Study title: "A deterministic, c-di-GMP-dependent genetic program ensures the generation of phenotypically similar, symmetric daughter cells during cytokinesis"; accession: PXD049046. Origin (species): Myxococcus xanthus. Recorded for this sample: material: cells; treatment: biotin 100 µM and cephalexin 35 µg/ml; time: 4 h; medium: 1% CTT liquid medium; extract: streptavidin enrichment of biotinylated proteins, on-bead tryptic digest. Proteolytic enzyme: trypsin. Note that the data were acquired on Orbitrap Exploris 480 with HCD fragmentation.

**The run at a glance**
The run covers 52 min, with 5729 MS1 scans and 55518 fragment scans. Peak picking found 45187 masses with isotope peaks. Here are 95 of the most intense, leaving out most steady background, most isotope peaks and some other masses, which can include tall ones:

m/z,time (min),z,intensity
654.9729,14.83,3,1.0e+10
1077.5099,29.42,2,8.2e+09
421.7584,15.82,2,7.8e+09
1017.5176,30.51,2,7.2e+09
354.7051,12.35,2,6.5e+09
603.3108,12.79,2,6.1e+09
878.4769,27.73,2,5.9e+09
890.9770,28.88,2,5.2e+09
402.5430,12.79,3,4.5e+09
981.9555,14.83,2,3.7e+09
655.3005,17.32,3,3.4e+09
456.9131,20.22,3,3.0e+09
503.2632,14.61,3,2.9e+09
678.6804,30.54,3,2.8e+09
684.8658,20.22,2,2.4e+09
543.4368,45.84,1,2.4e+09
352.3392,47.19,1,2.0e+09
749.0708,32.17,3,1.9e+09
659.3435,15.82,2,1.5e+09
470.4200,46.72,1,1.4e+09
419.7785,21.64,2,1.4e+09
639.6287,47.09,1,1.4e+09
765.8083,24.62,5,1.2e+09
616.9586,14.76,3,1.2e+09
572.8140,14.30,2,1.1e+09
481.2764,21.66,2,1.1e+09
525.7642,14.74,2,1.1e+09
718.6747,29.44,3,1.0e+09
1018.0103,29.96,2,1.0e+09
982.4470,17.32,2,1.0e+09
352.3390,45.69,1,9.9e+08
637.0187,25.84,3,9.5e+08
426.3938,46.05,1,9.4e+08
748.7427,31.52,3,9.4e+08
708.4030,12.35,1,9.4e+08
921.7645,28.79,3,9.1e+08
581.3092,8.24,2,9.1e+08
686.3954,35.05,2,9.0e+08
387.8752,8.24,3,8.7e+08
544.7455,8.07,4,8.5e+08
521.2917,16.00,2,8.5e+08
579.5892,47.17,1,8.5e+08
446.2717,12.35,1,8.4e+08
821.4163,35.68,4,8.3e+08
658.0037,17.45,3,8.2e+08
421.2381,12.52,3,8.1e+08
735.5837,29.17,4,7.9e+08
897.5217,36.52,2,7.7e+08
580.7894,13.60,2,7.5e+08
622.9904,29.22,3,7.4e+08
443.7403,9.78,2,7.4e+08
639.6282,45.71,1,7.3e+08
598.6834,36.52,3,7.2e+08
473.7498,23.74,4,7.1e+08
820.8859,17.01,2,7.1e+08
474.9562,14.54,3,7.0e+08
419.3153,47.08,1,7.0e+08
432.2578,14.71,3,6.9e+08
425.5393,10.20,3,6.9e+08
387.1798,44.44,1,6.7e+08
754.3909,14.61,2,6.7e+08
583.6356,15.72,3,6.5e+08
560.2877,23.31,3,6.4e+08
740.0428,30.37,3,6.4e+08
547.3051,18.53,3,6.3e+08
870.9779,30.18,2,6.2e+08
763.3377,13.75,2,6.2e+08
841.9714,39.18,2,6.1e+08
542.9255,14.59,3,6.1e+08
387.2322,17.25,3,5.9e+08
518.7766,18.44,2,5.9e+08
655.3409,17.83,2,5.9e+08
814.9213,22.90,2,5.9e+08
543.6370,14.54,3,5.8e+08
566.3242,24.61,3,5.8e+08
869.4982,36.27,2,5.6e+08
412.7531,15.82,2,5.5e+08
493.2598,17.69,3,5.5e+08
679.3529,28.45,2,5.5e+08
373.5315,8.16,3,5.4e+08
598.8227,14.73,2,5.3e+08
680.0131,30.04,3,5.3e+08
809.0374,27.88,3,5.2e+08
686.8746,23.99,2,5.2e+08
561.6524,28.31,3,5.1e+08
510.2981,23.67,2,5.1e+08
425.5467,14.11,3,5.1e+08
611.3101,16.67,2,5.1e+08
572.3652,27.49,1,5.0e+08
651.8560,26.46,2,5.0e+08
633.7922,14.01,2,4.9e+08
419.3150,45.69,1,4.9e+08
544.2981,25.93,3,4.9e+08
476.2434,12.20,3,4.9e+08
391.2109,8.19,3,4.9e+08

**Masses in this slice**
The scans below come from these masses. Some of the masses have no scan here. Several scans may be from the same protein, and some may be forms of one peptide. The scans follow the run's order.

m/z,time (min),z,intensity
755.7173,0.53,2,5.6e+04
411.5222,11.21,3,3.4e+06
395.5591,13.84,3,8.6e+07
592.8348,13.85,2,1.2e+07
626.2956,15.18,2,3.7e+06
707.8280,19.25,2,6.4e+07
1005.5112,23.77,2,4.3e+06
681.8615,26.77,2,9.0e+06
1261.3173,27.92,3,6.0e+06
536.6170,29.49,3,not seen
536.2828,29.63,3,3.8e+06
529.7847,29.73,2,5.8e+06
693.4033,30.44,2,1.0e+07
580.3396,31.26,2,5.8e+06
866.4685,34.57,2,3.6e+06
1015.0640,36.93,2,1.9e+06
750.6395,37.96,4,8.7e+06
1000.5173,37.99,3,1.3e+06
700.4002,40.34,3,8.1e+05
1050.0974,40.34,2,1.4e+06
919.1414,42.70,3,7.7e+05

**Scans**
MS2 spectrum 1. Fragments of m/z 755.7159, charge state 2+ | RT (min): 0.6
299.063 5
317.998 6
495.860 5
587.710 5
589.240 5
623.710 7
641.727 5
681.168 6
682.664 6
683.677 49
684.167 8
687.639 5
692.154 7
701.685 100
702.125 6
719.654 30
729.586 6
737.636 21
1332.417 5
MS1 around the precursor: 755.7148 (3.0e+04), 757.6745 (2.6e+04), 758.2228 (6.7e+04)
Possible peptides: unidentified

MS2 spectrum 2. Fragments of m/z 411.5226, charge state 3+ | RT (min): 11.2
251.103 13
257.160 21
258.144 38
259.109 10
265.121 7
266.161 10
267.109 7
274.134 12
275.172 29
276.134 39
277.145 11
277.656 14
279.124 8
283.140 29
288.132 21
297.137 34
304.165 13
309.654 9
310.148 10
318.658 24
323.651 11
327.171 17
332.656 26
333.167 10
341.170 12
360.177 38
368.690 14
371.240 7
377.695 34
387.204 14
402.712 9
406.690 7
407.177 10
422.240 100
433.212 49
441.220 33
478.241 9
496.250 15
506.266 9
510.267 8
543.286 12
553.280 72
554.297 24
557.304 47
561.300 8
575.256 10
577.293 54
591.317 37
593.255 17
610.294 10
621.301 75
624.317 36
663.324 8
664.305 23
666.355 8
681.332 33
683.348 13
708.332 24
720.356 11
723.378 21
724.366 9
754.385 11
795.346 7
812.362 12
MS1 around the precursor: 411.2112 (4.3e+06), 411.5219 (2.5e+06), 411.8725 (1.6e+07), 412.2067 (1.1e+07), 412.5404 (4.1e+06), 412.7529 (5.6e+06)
Possible peptides:
#1 EGYEAEIHER (99%)
Source protein: Replication-associated recombination protein A (MXAN_2846, Q1D8G6)
Explained peaks: y4++ = 277.66, y2 = 304.17, y5-H2O++ = 333.17, y6-H2O++ = 368.69, y6++ = 377.70, y7-H2O++ = 433.21, y3 = 441.22, y4 = 554.30, y5 = 683.35, y6 = 754.39
Probably mixed in: KHETNAMFQK, charge 3, m/z 411.87; its peaks: b2 = 266.16, y2 = 275.17, y3 = 422.24, b4 = 496.25, y4 = 553.28, b5 = 610.29, y5 = 624.32, b6 = 681.33

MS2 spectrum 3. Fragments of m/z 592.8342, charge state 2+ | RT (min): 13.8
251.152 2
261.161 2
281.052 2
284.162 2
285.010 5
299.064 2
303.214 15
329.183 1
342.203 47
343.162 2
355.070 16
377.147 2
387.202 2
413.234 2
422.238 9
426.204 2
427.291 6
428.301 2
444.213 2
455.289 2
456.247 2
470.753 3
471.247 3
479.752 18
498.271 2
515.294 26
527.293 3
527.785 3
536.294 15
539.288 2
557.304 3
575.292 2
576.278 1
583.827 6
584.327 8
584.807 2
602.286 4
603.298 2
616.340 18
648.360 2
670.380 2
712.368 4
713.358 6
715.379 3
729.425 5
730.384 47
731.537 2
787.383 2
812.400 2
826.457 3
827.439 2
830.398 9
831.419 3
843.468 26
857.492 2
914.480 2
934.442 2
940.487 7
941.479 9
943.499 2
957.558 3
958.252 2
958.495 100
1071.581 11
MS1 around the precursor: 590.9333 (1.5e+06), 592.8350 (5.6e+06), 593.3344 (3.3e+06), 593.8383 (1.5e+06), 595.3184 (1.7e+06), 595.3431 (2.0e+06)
Possible peptides:
#1 IIDINTPDRK (99%)
Source protein: Small ribosomal subunit protein bS1 (BHS09_18710, A0A4Y6CGN8)
Explained peaks: y2 = 303.21, int INT = 329.18, b3 = 342.20, int DIN = 343.16, y7-H2O++ = 413.23, y7++ = 422.24, a4 = 427.29, b4 = 455.29, int IDIN = 456.25, y8++ = 479.75, y4-NH3 = 498.27, y4 = 515.29, y9-H2O++ = 527.29, y9-NH3++ = 527.79, y9++ = 536.29, parent-H2O++ = 583.83, parent-NH3++ = 584.33, y5 = 616.34, b6 = 670.38, y6-H2O = 712.37, y6-NH3 = 713.36, y6 = 730.38, y7 = 843.47, y8-H2O = 940.49, y8 = 958.50, y9 = 1071.58

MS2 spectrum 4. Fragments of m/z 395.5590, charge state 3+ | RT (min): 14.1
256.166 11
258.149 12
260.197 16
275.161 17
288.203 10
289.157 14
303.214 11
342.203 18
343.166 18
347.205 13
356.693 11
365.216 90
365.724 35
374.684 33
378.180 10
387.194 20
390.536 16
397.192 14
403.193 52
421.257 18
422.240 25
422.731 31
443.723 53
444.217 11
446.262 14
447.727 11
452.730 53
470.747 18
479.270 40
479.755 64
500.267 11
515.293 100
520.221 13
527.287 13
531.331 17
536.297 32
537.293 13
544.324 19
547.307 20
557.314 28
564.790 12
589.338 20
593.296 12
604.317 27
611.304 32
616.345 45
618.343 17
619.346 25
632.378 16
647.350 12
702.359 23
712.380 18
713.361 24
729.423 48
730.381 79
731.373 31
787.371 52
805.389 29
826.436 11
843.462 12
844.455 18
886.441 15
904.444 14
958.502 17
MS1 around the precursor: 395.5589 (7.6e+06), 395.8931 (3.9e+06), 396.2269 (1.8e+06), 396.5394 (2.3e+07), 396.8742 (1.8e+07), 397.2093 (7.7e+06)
The same neutral mass as scan 3, at another charge and at about the same time. Recurring here: that scan's y4, y5, y6, y7, y7++, y8, y8++ and y9++.
Possible peptides:
#1 IIDINTPDRK (99%)
Source protein: Small ribosomal subunit protein bS1 (BHS09_18710, A0A4Y6CGN8)
Explained peaks: y4++ = 258.15, y2 = 303.21, b3 = 342.20, y6-H2O++ = 356.69, y7++ = 422.24, y8-H2O++ = 470.75, y8++ = 479.76, y4 = 515.29, y9-H2O++ = 527.29, y9++ = 536.30, y5 = 616.35, y6-H2O = 712.38, y6-NH3 = 713.36, y6 = 730.38, y7-NH3 = 826.44, y7 = 843.46, y8 = 958.50

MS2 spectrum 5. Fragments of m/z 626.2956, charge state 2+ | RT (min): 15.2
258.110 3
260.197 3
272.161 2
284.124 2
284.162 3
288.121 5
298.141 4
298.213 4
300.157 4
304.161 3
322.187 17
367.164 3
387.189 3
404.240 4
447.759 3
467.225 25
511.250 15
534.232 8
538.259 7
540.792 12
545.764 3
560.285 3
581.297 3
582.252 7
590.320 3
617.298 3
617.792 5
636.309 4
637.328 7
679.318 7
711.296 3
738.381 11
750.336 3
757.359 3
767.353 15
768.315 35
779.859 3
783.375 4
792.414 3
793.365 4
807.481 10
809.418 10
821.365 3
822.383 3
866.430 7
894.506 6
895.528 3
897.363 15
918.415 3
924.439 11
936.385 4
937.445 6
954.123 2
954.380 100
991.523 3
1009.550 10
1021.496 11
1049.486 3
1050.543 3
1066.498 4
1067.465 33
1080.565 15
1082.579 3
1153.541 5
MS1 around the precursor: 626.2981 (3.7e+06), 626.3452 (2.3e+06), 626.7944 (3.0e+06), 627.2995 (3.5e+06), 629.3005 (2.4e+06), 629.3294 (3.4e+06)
Possible peptides:
#1 ALIGEGEDYRE (99%)
Source protein: Small ribosomal subunit protein bS1 (BHS09_18710, A0A4Y6CGN8)
Explained peaks: b3 = 298.21, int IGE = 300.16, y2 = 304.16, y3 = 467.23, y9++ = 534.23, y4 = 582.25, y5 = 711.30, b8-H2O = 767.35, y6 = 768.32, y7 = 897.36, y8 = 954.38, y9 = 1067.47

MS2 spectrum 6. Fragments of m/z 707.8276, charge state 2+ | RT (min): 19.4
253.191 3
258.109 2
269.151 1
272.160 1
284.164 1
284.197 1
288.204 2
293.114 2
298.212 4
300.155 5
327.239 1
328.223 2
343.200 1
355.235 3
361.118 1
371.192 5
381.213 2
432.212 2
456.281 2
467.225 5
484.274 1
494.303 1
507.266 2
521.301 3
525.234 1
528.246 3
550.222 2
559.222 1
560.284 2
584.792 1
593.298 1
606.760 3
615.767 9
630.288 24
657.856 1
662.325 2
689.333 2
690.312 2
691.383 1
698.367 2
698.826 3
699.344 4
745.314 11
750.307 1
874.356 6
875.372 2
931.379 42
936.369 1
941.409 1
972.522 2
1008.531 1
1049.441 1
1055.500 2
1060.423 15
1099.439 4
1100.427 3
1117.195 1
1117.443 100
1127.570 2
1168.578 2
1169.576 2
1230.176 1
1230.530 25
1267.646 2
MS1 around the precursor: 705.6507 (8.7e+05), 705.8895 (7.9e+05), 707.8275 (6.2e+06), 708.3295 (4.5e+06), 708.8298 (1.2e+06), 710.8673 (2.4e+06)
Against scan 5, the neutral mass is about 163.06 Da heavier. Recurring here: scan 5's b3. Shifted by that mass: that scan's y2 to 467.23 (y3 here), y3 to 630.29 (y4 here), y4 to 745.31 (y5 here), y5 to 874.36 (y6 here), y6 to 931.38 (y7 here).
Possible peptides:
#1 ALIGEGEDYREY (99%)
Source protein: Small ribosomal subunit protein bS1 (BHS09_18710, A0A4Y6CGN8)
Explained peaks: int LIG = 284.20, y2-H2O = 293.11, b3 = 298.21, int IGE = 300.16, a4 = 327.24, b4 = 355.24, a5 = 456.28, y3 = 467.23, b5 = 484.27, y9-H2O++ = 550.22, y9++ = 559.22, y10-H2O++ = 606.76, y10++ = 615.77, y4 = 630.29, parent-H2O++ = 698.83, y5 = 745.31, y6 = 874.36, y7 = 931.38, y8 = 1060.42, y9-H2O = 1099.44, y9 = 1117.44, y10 = 1230.53

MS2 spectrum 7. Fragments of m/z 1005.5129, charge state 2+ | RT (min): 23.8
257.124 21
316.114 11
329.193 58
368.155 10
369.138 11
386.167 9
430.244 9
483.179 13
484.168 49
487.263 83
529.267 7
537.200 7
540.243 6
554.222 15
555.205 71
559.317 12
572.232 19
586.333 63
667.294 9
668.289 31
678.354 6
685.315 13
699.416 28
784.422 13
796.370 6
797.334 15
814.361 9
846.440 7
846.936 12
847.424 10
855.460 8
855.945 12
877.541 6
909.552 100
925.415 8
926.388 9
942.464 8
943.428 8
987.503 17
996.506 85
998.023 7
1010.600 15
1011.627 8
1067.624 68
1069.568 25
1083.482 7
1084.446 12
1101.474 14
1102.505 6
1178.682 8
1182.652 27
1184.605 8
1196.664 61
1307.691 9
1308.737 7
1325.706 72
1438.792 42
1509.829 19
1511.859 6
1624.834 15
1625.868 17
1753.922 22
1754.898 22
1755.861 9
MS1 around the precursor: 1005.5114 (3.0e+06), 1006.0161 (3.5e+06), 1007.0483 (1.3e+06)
Possible peptides:
#1 QQEDALEEGTPIIVGTPGR (99%)
Source protein: DEAD/DEAH box helicase (BHS09_29350, A0AAE6KV12)
Explained peaks: b2 = 257.12, int EDA = 316.11, y3 = 329.19, b3-H2O = 368.16, b3-NH3 = 369.14, b3 = 386.17, y4 = 430.24, b4-H2O = 483.18, b4-NH3 = 484.17, y5 = 487.26, b5-H2O = 554.22, b5-NH3 = 555.21, b5 = 572.23, y6 = 586.33, b6-NH3 = 668.29, b6 = 685.32, y7 = 699.42, b7-NH3 = 797.33, b7 = 814.36, y9 = 909.55, parent-H2O++ = 996.51, y10 = 1010.60, y11 = 1067.62, b10-NH3 = 1084.45, b10 = 1101.47, y12 = 1196.66, y13-H2O = 1307.69, y13 = 1325.71, y14 = 1438.79, y15 = 1509.83

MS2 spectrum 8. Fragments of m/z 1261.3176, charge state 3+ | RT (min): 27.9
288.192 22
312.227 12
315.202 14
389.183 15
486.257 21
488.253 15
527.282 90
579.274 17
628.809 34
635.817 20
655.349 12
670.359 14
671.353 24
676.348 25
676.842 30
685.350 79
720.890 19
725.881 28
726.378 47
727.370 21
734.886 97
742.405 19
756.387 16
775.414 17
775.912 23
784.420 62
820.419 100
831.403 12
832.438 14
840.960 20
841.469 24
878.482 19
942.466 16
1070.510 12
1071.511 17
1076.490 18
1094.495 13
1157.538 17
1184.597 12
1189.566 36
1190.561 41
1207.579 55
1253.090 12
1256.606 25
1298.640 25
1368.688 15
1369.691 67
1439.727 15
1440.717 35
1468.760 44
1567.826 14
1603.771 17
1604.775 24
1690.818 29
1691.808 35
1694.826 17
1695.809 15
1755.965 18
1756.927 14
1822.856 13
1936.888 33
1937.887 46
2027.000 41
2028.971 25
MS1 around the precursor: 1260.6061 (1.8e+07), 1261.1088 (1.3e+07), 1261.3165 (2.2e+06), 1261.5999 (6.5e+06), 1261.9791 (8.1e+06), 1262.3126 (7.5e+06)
Possible peptides: no confident match
A peptide near this m/z would explain some peaks: VTGLDVNMSYAANLENATQPDAPK, charge 2, m/z 1260.10; its peaks: y3 = 315.20, b5 = 486.26, y5 = 527.28, y7 = 756.39, y10 = 1070.51

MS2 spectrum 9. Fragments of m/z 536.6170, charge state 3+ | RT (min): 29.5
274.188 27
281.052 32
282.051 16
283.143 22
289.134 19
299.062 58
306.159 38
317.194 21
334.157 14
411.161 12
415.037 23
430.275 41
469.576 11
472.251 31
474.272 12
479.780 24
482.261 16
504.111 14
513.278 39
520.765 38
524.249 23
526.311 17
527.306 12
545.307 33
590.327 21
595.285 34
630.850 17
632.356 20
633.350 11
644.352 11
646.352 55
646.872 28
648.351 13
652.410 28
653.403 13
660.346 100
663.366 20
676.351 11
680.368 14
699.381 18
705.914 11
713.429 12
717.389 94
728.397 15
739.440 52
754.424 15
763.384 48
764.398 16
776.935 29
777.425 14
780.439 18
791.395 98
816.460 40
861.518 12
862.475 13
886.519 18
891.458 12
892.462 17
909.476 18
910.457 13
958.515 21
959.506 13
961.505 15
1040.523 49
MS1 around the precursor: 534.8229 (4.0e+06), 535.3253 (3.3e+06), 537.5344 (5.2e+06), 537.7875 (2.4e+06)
Possible peptides:
#1 RGEVAFMVATDIAAR selected as M+1 (99%)
Source protein: DEAD/DEAH box helicase (BHS09_29350, A0AAE6KV12)
Explained peaks: y3 = 317.19, y4 = 430.28, b9-H2O++ = 472.25, b5 = 513.28, y5 = 545.31, a6 = 632.36, y6 = 646.35, b6 = 660.35, y7-H2O = 699.38, y7 = 717.39, b7 = 791.40, y8 = 816.46, b9 = 961.51

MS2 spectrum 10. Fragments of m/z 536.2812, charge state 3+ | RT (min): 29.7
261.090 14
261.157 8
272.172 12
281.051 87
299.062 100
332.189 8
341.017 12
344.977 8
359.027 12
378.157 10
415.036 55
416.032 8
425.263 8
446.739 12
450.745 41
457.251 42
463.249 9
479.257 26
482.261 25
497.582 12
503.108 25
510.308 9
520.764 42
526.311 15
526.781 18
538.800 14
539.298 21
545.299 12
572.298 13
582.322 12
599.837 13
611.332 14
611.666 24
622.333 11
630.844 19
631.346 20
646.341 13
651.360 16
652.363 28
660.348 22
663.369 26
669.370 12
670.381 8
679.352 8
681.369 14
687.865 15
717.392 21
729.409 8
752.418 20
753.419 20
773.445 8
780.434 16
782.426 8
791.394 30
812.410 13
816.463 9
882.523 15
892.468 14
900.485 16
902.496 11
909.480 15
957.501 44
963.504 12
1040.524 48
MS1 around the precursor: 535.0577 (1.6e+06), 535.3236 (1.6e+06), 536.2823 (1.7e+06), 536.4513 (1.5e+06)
Possible peptides:
#1 RGEVAFMVATDIAAR (90%)
Source protein: DEAD/DEAH box helicase (BHS09_29350, A0AAE6KV12)
Explained peaks: y5 = 545.30, y6 = 646.34, b6 = 660.35, y7 = 717.39, b7 = 791.39, y8 = 816.46
Probably mixed in: MENRPLALDMPLSELKNPSIATQHTLHR, charge 6, m/z 536.28; its peaks: b2 = 261.09, y3 = 425.26, y4 = 526.31, y5 = 663.37, b7 = 812.41, b9 = 1040.52

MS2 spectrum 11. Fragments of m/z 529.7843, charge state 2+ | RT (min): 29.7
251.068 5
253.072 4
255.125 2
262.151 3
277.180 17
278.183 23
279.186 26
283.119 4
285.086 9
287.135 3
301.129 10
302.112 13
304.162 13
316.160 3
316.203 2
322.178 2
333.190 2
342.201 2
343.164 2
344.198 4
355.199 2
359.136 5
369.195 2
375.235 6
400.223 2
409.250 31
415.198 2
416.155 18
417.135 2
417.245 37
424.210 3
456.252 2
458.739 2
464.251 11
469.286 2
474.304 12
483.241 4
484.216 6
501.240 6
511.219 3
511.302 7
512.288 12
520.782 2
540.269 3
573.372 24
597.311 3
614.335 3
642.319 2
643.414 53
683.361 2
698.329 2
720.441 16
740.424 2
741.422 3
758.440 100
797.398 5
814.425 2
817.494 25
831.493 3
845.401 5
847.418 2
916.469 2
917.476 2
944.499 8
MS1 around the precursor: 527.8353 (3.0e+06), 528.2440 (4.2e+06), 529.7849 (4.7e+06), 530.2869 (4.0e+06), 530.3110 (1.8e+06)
Possible peptides:
#1 GGWDLLLER (99%)
Source protein: ABC transporter substrate-binding protein (HNV28_37305, Q84FD4)
Explained peaks: b3-H2O = 283.12, y2-NH3 = 287.14, b3 = 301.13, int WD = 302.11, y2 = 304.16, int DLL = 342.20, int GWD = 359.14, y3-NH3 = 400.22, int WDL = 415.20, b4 = 416.16, y3 = 417.25, y7-NH3++ = 464.25, parent-H2O++ = 520.78, b6 = 642.32, y5 = 643.41, y6-H2O = 740.42, y6 = 758.44
Probably mixed in: ELPFVVLSR, charge 2, m/z 530.31; its peaks: y2 = 262.15, y3 = 375.24, y4 = 474.30, y5 = 573.37, y6 = 720.44, y7 = 817.49

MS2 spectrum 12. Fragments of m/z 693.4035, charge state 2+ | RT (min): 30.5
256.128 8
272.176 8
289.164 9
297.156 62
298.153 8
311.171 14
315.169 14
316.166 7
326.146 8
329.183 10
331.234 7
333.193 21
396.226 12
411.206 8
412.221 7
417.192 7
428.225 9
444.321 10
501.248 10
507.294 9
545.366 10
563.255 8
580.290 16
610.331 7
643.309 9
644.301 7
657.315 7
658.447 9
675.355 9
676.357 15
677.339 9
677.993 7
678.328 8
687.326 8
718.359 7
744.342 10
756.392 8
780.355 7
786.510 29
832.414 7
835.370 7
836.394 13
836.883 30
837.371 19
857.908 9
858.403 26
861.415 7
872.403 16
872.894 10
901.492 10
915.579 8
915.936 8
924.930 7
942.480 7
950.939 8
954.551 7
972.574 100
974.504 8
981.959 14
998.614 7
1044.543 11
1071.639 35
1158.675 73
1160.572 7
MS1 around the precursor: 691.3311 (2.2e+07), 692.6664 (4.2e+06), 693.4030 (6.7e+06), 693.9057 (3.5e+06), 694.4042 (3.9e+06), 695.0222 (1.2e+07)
Possible peptides:
#1 NLSVGEGALTLLAK (99%)
Source protein: Replication-associated recombination protein A (MXAN_2846, Q1D8G6)
Explained peaks: b3-H2O = 297.16, b3 = 315.17, y3 = 331.23, b4-H2O = 396.23, y4 = 444.32, y5 = 545.37, b7 = 657.32, y6 = 658.45, y8 = 786.51, b10 = 942.48, y10-H2O = 954.55, y10 = 972.57, y11 = 1071.64, y12 = 1158.68

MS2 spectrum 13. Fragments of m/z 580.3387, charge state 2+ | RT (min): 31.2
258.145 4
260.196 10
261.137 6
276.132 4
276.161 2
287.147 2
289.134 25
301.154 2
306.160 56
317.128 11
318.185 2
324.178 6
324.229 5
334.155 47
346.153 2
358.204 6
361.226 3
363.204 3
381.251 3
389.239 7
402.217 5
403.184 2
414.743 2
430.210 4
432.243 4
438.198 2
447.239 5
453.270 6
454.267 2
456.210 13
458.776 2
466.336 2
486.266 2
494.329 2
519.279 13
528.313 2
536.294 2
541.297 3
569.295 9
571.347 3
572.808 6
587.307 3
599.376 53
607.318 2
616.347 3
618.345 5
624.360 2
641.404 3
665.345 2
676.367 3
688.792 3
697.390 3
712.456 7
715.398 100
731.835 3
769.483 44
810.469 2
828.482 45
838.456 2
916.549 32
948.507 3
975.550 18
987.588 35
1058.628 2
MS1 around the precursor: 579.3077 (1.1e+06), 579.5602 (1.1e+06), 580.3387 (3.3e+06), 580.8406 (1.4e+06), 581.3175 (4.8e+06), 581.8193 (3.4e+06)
Possible peptides:
#1 TAAFGLPLLEK (99%)
Source protein: DEAD/DEAH box helicase (BHS09_29350, A0AAE6KV12)
Explained peaks: y2-H2O = 258.15, int AFG = 276.13, int LPL = 324.23, int GLPL = 381.25, y3 = 389.24, b5-H2O = 430.21, int PLLE = 453.27, y8++ = 458.78, y5 = 599.38, y6 = 712.46, y7 = 769.48, y8 = 916.55, y9 = 987.59, y10 = 1058.63
Probably mixed in: WFLPVSGDLK, charge 2, m/z 581.32; its peaks: y2 = 260.20, b2 = 334.16, y4 = 432.24, b3 = 447.24, y5 = 519.28, y6 = 618.35, y7 = 715.40, y8 = 828.48, y9 = 975.55

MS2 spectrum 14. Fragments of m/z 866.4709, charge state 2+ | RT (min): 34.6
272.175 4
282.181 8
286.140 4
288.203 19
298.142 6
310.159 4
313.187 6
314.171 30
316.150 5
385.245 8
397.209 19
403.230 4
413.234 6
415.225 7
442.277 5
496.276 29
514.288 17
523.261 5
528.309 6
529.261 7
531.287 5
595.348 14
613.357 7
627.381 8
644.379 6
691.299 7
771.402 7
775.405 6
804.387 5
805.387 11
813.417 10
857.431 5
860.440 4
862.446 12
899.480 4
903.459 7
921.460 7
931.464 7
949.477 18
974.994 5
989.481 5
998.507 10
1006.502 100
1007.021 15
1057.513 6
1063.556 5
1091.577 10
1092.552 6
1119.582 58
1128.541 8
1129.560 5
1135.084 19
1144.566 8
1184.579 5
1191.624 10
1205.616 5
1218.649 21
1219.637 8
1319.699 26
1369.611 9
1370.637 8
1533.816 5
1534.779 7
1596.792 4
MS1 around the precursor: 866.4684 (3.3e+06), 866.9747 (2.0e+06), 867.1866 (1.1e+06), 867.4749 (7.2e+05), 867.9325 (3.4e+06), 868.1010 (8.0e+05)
Possible peptides:
#1 VVDVTVLGSSMLQDIR (99%)
Source protein: ABC transporter substrate-binding protein (HNV28_37305, Q84FD4)
Explained peaks: y2 = 288.20, int DVT-H2O = 298.14, b3 = 314.17, int DVT = 316.15, a4 = 385.25, y3 = 403.23, b4 = 413.23, b5-H2O = 496.28, b5 = 514.29, y4 = 531.29, b6-H2O = 595.35, b6 = 613.36, y5 = 644.38, y6 = 775.41, y7 = 862.45, y8-H2O = 931.46, y8 = 949.48, y9-NH3 = 989.48, y9 = 1006.50, y10 = 1119.58, y11 = 1218.65, y12 = 1319.70

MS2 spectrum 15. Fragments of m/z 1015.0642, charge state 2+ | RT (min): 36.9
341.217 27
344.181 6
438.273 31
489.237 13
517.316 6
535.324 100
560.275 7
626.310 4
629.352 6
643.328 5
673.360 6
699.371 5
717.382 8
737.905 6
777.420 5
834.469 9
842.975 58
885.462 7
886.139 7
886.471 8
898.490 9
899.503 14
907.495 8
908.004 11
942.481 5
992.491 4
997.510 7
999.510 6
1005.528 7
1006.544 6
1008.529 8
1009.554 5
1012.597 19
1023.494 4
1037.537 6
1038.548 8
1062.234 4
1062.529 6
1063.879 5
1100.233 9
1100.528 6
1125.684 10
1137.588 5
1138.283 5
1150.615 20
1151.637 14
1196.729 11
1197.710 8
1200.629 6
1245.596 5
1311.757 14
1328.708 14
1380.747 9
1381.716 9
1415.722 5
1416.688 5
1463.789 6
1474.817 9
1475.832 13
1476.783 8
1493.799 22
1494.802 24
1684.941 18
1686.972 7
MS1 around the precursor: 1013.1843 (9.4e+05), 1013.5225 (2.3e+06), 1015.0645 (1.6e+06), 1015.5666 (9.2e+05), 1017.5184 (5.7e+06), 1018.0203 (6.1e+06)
Possible peptides: unknown

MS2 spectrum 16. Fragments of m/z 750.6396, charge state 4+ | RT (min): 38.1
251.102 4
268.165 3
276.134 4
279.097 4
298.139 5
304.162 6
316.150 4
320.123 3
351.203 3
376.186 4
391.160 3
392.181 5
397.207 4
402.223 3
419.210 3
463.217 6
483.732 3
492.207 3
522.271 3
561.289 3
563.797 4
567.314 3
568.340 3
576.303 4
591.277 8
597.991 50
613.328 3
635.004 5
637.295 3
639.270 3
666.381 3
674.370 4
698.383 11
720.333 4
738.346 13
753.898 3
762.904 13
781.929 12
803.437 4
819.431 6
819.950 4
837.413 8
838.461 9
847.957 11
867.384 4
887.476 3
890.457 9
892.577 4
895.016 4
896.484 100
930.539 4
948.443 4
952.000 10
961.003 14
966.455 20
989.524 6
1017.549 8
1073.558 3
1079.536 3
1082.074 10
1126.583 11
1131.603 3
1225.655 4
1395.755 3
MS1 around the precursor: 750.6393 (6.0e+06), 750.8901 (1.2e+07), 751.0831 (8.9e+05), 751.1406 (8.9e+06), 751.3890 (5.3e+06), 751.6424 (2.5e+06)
Possible peptides:
#1 VTDFGAFVEIEPGIEGLVHVSELKEER (99%)
Source protein: Small ribosomal subunit protein bS1 (BHS09_18710, A0A4Y6CGN8)
Explained peaks: int PGI = 268.17, int FGA = 276.13, b3-H2O = 298.14, y2 = 304.16, b3 = 316.15, int DFG = 320.12, int FVE = 376.19, int DFGA = 391.16, int IEPG = 397.21, b4 = 463.22, y9++ = 563.80, int PGIEGL = 567.31, b6 = 591.28, y16+++ = 597.99, y10++ = 613.33, y12++ = 698.38, b7-H2O = 720.33, b7 = 738.35, y13-H2O++ = 753.90, y13++ = 762.90, b8 = 837.41, y15++ = 847.96, y16-H2O++ = 887.48, y7 = 890.46, y16++ = 896.48, b9-H2O = 948.44, y17-H2O++ = 952.00, y17++ = 961.00, b9 = 966.46, y8 = 989.52, y18++ = 1017.55, y19-NH3++ = 1073.56, b10 = 1079.54, y19++ = 1082.07, y9 = 1126.58, y20++ = 1131.60, y10 = 1225.66, y12 = 1395.76

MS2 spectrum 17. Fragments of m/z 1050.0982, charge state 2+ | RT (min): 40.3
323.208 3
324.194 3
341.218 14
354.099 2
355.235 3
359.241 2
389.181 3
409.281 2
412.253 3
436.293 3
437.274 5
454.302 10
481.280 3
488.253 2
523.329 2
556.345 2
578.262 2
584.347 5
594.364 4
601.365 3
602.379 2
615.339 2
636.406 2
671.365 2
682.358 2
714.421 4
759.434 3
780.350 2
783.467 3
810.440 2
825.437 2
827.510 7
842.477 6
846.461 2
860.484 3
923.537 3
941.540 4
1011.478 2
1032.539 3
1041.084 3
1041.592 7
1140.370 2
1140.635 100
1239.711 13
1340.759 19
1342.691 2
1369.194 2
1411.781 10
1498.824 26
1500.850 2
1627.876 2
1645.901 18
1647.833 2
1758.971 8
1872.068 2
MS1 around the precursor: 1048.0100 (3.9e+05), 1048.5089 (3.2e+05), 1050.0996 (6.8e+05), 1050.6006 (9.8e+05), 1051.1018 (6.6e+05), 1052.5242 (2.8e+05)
Possible peptides:
#1 QVLLFSATVPTDIQNLIAR (99%)
Source protein: DEAD/DEAH box helicase (BHS09_29350, A0AAE6KV12)
Explained peaks: b3-H2O = 323.21, b3-NH3 = 324.19, b3 = 341.22, y3 = 359.24, int NLIA = 412.25, b4-H2O = 436.29, b4-NH3 = 437.27, b4 = 454.30, b5-NH3 = 584.35, b5 = 601.37, b6-NH3 = 671.37, y6 = 714.42, b7 = 759.43, y7 = 827.51, b8-H2O = 842.48, b8 = 860.48, b9-H2O = 941.54, parent-H2O++ = 1041.08, parent-NH3++ = 1041.59, y10 = 1140.64, y11 = 1239.71, y12 = 1340.76, y13 = 1411.78, y14 = 1498.82, b15 = 1627.88, y15 = 1645.90, y16 = 1758.97, y17 = 1872.07

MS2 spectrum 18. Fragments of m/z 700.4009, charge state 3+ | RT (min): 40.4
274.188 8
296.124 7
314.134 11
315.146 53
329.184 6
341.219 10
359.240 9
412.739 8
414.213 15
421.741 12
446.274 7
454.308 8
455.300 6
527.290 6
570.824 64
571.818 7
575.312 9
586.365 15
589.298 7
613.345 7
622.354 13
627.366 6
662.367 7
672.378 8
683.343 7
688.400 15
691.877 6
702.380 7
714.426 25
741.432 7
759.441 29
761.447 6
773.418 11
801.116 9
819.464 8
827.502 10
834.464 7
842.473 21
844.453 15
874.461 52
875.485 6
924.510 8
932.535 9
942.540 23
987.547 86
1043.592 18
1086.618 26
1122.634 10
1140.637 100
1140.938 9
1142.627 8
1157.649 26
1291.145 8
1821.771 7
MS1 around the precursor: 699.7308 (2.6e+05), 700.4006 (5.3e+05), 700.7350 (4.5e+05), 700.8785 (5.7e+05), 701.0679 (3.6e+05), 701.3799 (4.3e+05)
Same neutral mass as scan 17, in a different charge state and at about the same time. The peaks in common include scan 17's b3, b4, b7, y3, y6, y7 and y10.
Possible peptides:
#1 QVLLFSATVPTDIQNLIAR (99%)
Source protein: DEAD/DEAH box helicase (BHS09_29350, A0AAE6KV12)
Explained peaks: int PTD-H2O = 296.12, int PTD = 314.13, b3 = 341.22, y3 = 359.24, b4 = 454.31, y4-NH3 = 455.30, y10++ = 570.82, y5 = 586.37, y12-NH3++ = 662.37, b6 = 688.40, y6 = 714.43, b7-H2O = 741.43, b7 = 759.44, y7 = 827.50, b8-H2O = 842.47, y8-H2O = 924.51, y8 = 942.54, y9 = 1043.59, y10-H2O = 1122.63, y10 = 1140.64, b11 = 1157.65

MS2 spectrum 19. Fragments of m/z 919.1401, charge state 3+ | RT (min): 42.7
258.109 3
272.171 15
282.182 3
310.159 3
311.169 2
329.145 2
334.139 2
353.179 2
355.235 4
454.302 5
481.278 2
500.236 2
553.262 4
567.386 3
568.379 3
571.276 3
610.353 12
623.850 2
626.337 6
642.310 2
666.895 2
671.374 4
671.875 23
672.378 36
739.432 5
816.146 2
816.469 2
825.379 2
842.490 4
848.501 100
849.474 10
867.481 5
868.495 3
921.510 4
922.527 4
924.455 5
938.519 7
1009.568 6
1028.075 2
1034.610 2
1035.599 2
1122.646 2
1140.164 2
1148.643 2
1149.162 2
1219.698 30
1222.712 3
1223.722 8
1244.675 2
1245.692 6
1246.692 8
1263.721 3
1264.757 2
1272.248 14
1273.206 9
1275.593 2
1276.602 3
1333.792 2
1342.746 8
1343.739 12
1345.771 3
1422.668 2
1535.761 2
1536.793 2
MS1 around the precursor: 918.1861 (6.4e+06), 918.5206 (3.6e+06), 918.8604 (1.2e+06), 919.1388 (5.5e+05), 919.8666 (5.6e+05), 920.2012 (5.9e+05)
Possible peptides:
#1 EIQEAAGGSVFEGFLPLAAQLK[Biotin]PR selected as M+1 (90%)
Source protein: DEAD/DEAH box helicase (BHS09_29350, A0AAE6KV12)
Explained peaks: y2 = 272.17, int PLA = 282.18, int QEA = 329.15, int FEG = 334.14, b3-H2O = 353.18, int PLAAQ = 481.28, b4 = 500.24, b5-H2O = 553.26, b5 = 571.28, y9++ = 610.35, y3 = 626.34, b6 = 642.31, y10++ = 666.90, y4 = 739.43, b9-H2O = 825.38, y5 = 867.48, y6-NH3 = 921.51, b10-H2O = 924.46, y6 = 938.52, y7 = 1009.57, y8 = 1122.65, y9 = 1219.70, b13 = 1275.59, b13 iso1 = 1276.60, b14 = 1422.67, b15 = 1535.76

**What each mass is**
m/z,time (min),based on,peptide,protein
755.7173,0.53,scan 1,unknown,-
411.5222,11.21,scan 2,EGYEAEIHER,Replication-associated recombination protein A (Q1D8G6)
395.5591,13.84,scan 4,IIDINTPDRK,Small ribosomal subunit protein bS1 (A0A4Y6CGN8)
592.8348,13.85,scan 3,IIDINTPDRK,Small ribosomal subunit protein bS1 (A0A4Y6CGN8)
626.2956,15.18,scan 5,ALIGEGEDYRE,Small ribosomal subunit protein bS1 (A0A4Y6CGN8)
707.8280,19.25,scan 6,ALIGEGEDYREY,Small ribosomal subunit protein bS1 (A0A4Y6CGN8)
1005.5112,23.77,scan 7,QQEDALEEGTPIIVGTPGR,DEAD/DEAH box helicase (A0AAE6KV12)
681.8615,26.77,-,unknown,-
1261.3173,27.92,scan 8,unknown,-
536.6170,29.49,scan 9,RGEVAFMVATDIAAR selected as M+1,DEAD/DEAH box helicase (A0AAE6KV12)
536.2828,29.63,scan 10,RGEVAFMVATDIAAR,DEAD/DEAH box helicase (A0AAE6KV12)
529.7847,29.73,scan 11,GGWDLLLER,ABC transporter substrate-binding protein (Q84FD4)
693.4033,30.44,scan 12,NLSVGEGALTLLAK,Replication-associated recombination protein A (Q1D8G6)
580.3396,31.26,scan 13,TAAFGLPLLEK,DEAD/DEAH box helicase (A0AAE6KV12)
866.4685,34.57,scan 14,VVDVTVLGSSMLQDIR,ABC transporter substrate-binding protein (Q84FD4)
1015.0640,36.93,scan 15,unknown,-
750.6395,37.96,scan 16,VTDFGAFVEIEPGIEGLVHVSELKEER,Small ribosomal subunit protein bS1 (A0A4Y6CGN8)
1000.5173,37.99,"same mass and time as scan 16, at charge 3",VTDFGAFVEIEPGIEGLVHVSELKEER,Small ribosomal subunit protein bS1 (A0A4Y6CGN8)
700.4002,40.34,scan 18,QVLLFSATVPTDIQNLIAR,DEAD/DEAH box helicase (A0AAE6KV12)
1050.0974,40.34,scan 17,QVLLFSATVPTDIQNLIAR,DEAD/DEAH box helicase (A0AAE6KV12)
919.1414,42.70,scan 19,EIQEAAGGSVFEGFLPLAAQLK[Biotin]PR selected as M+1,DEAD/DEAH box helicase (A0AAE6KV12)

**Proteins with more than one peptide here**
- Scans 2 and 12: 2 peptides of Replication-associated recombination protein A (MXAN_2846, Q1D8G6). These scans cover residues 194-207 and 421-430 of its 444 residues.
- Scans 3, 4, 5, 6 and 16: 4 peptides of Small ribosomal subunit protein bS1 (BHS09_18710, A0A4Y6CGN8). These scans cover residues 477-503, 521-530 and 537-548 of its 570 residues.
- Scans 7, 9, 10, 13, 17, 18 and 19: 5 peptides of DEAD/DEAH box helicase (BHS09_29350, A0AAE6KV12). These scans cover residues 80-90, 139-157, 204-222, 316-330 and 413-436 of its 809 residues.
- Scans 11 and 14: 2 peptides of ABC transporter substrate-binding protein (HNV28_37305, Q84FD4). These scans cover residues 146-161 and 172-180 of its 191 residues.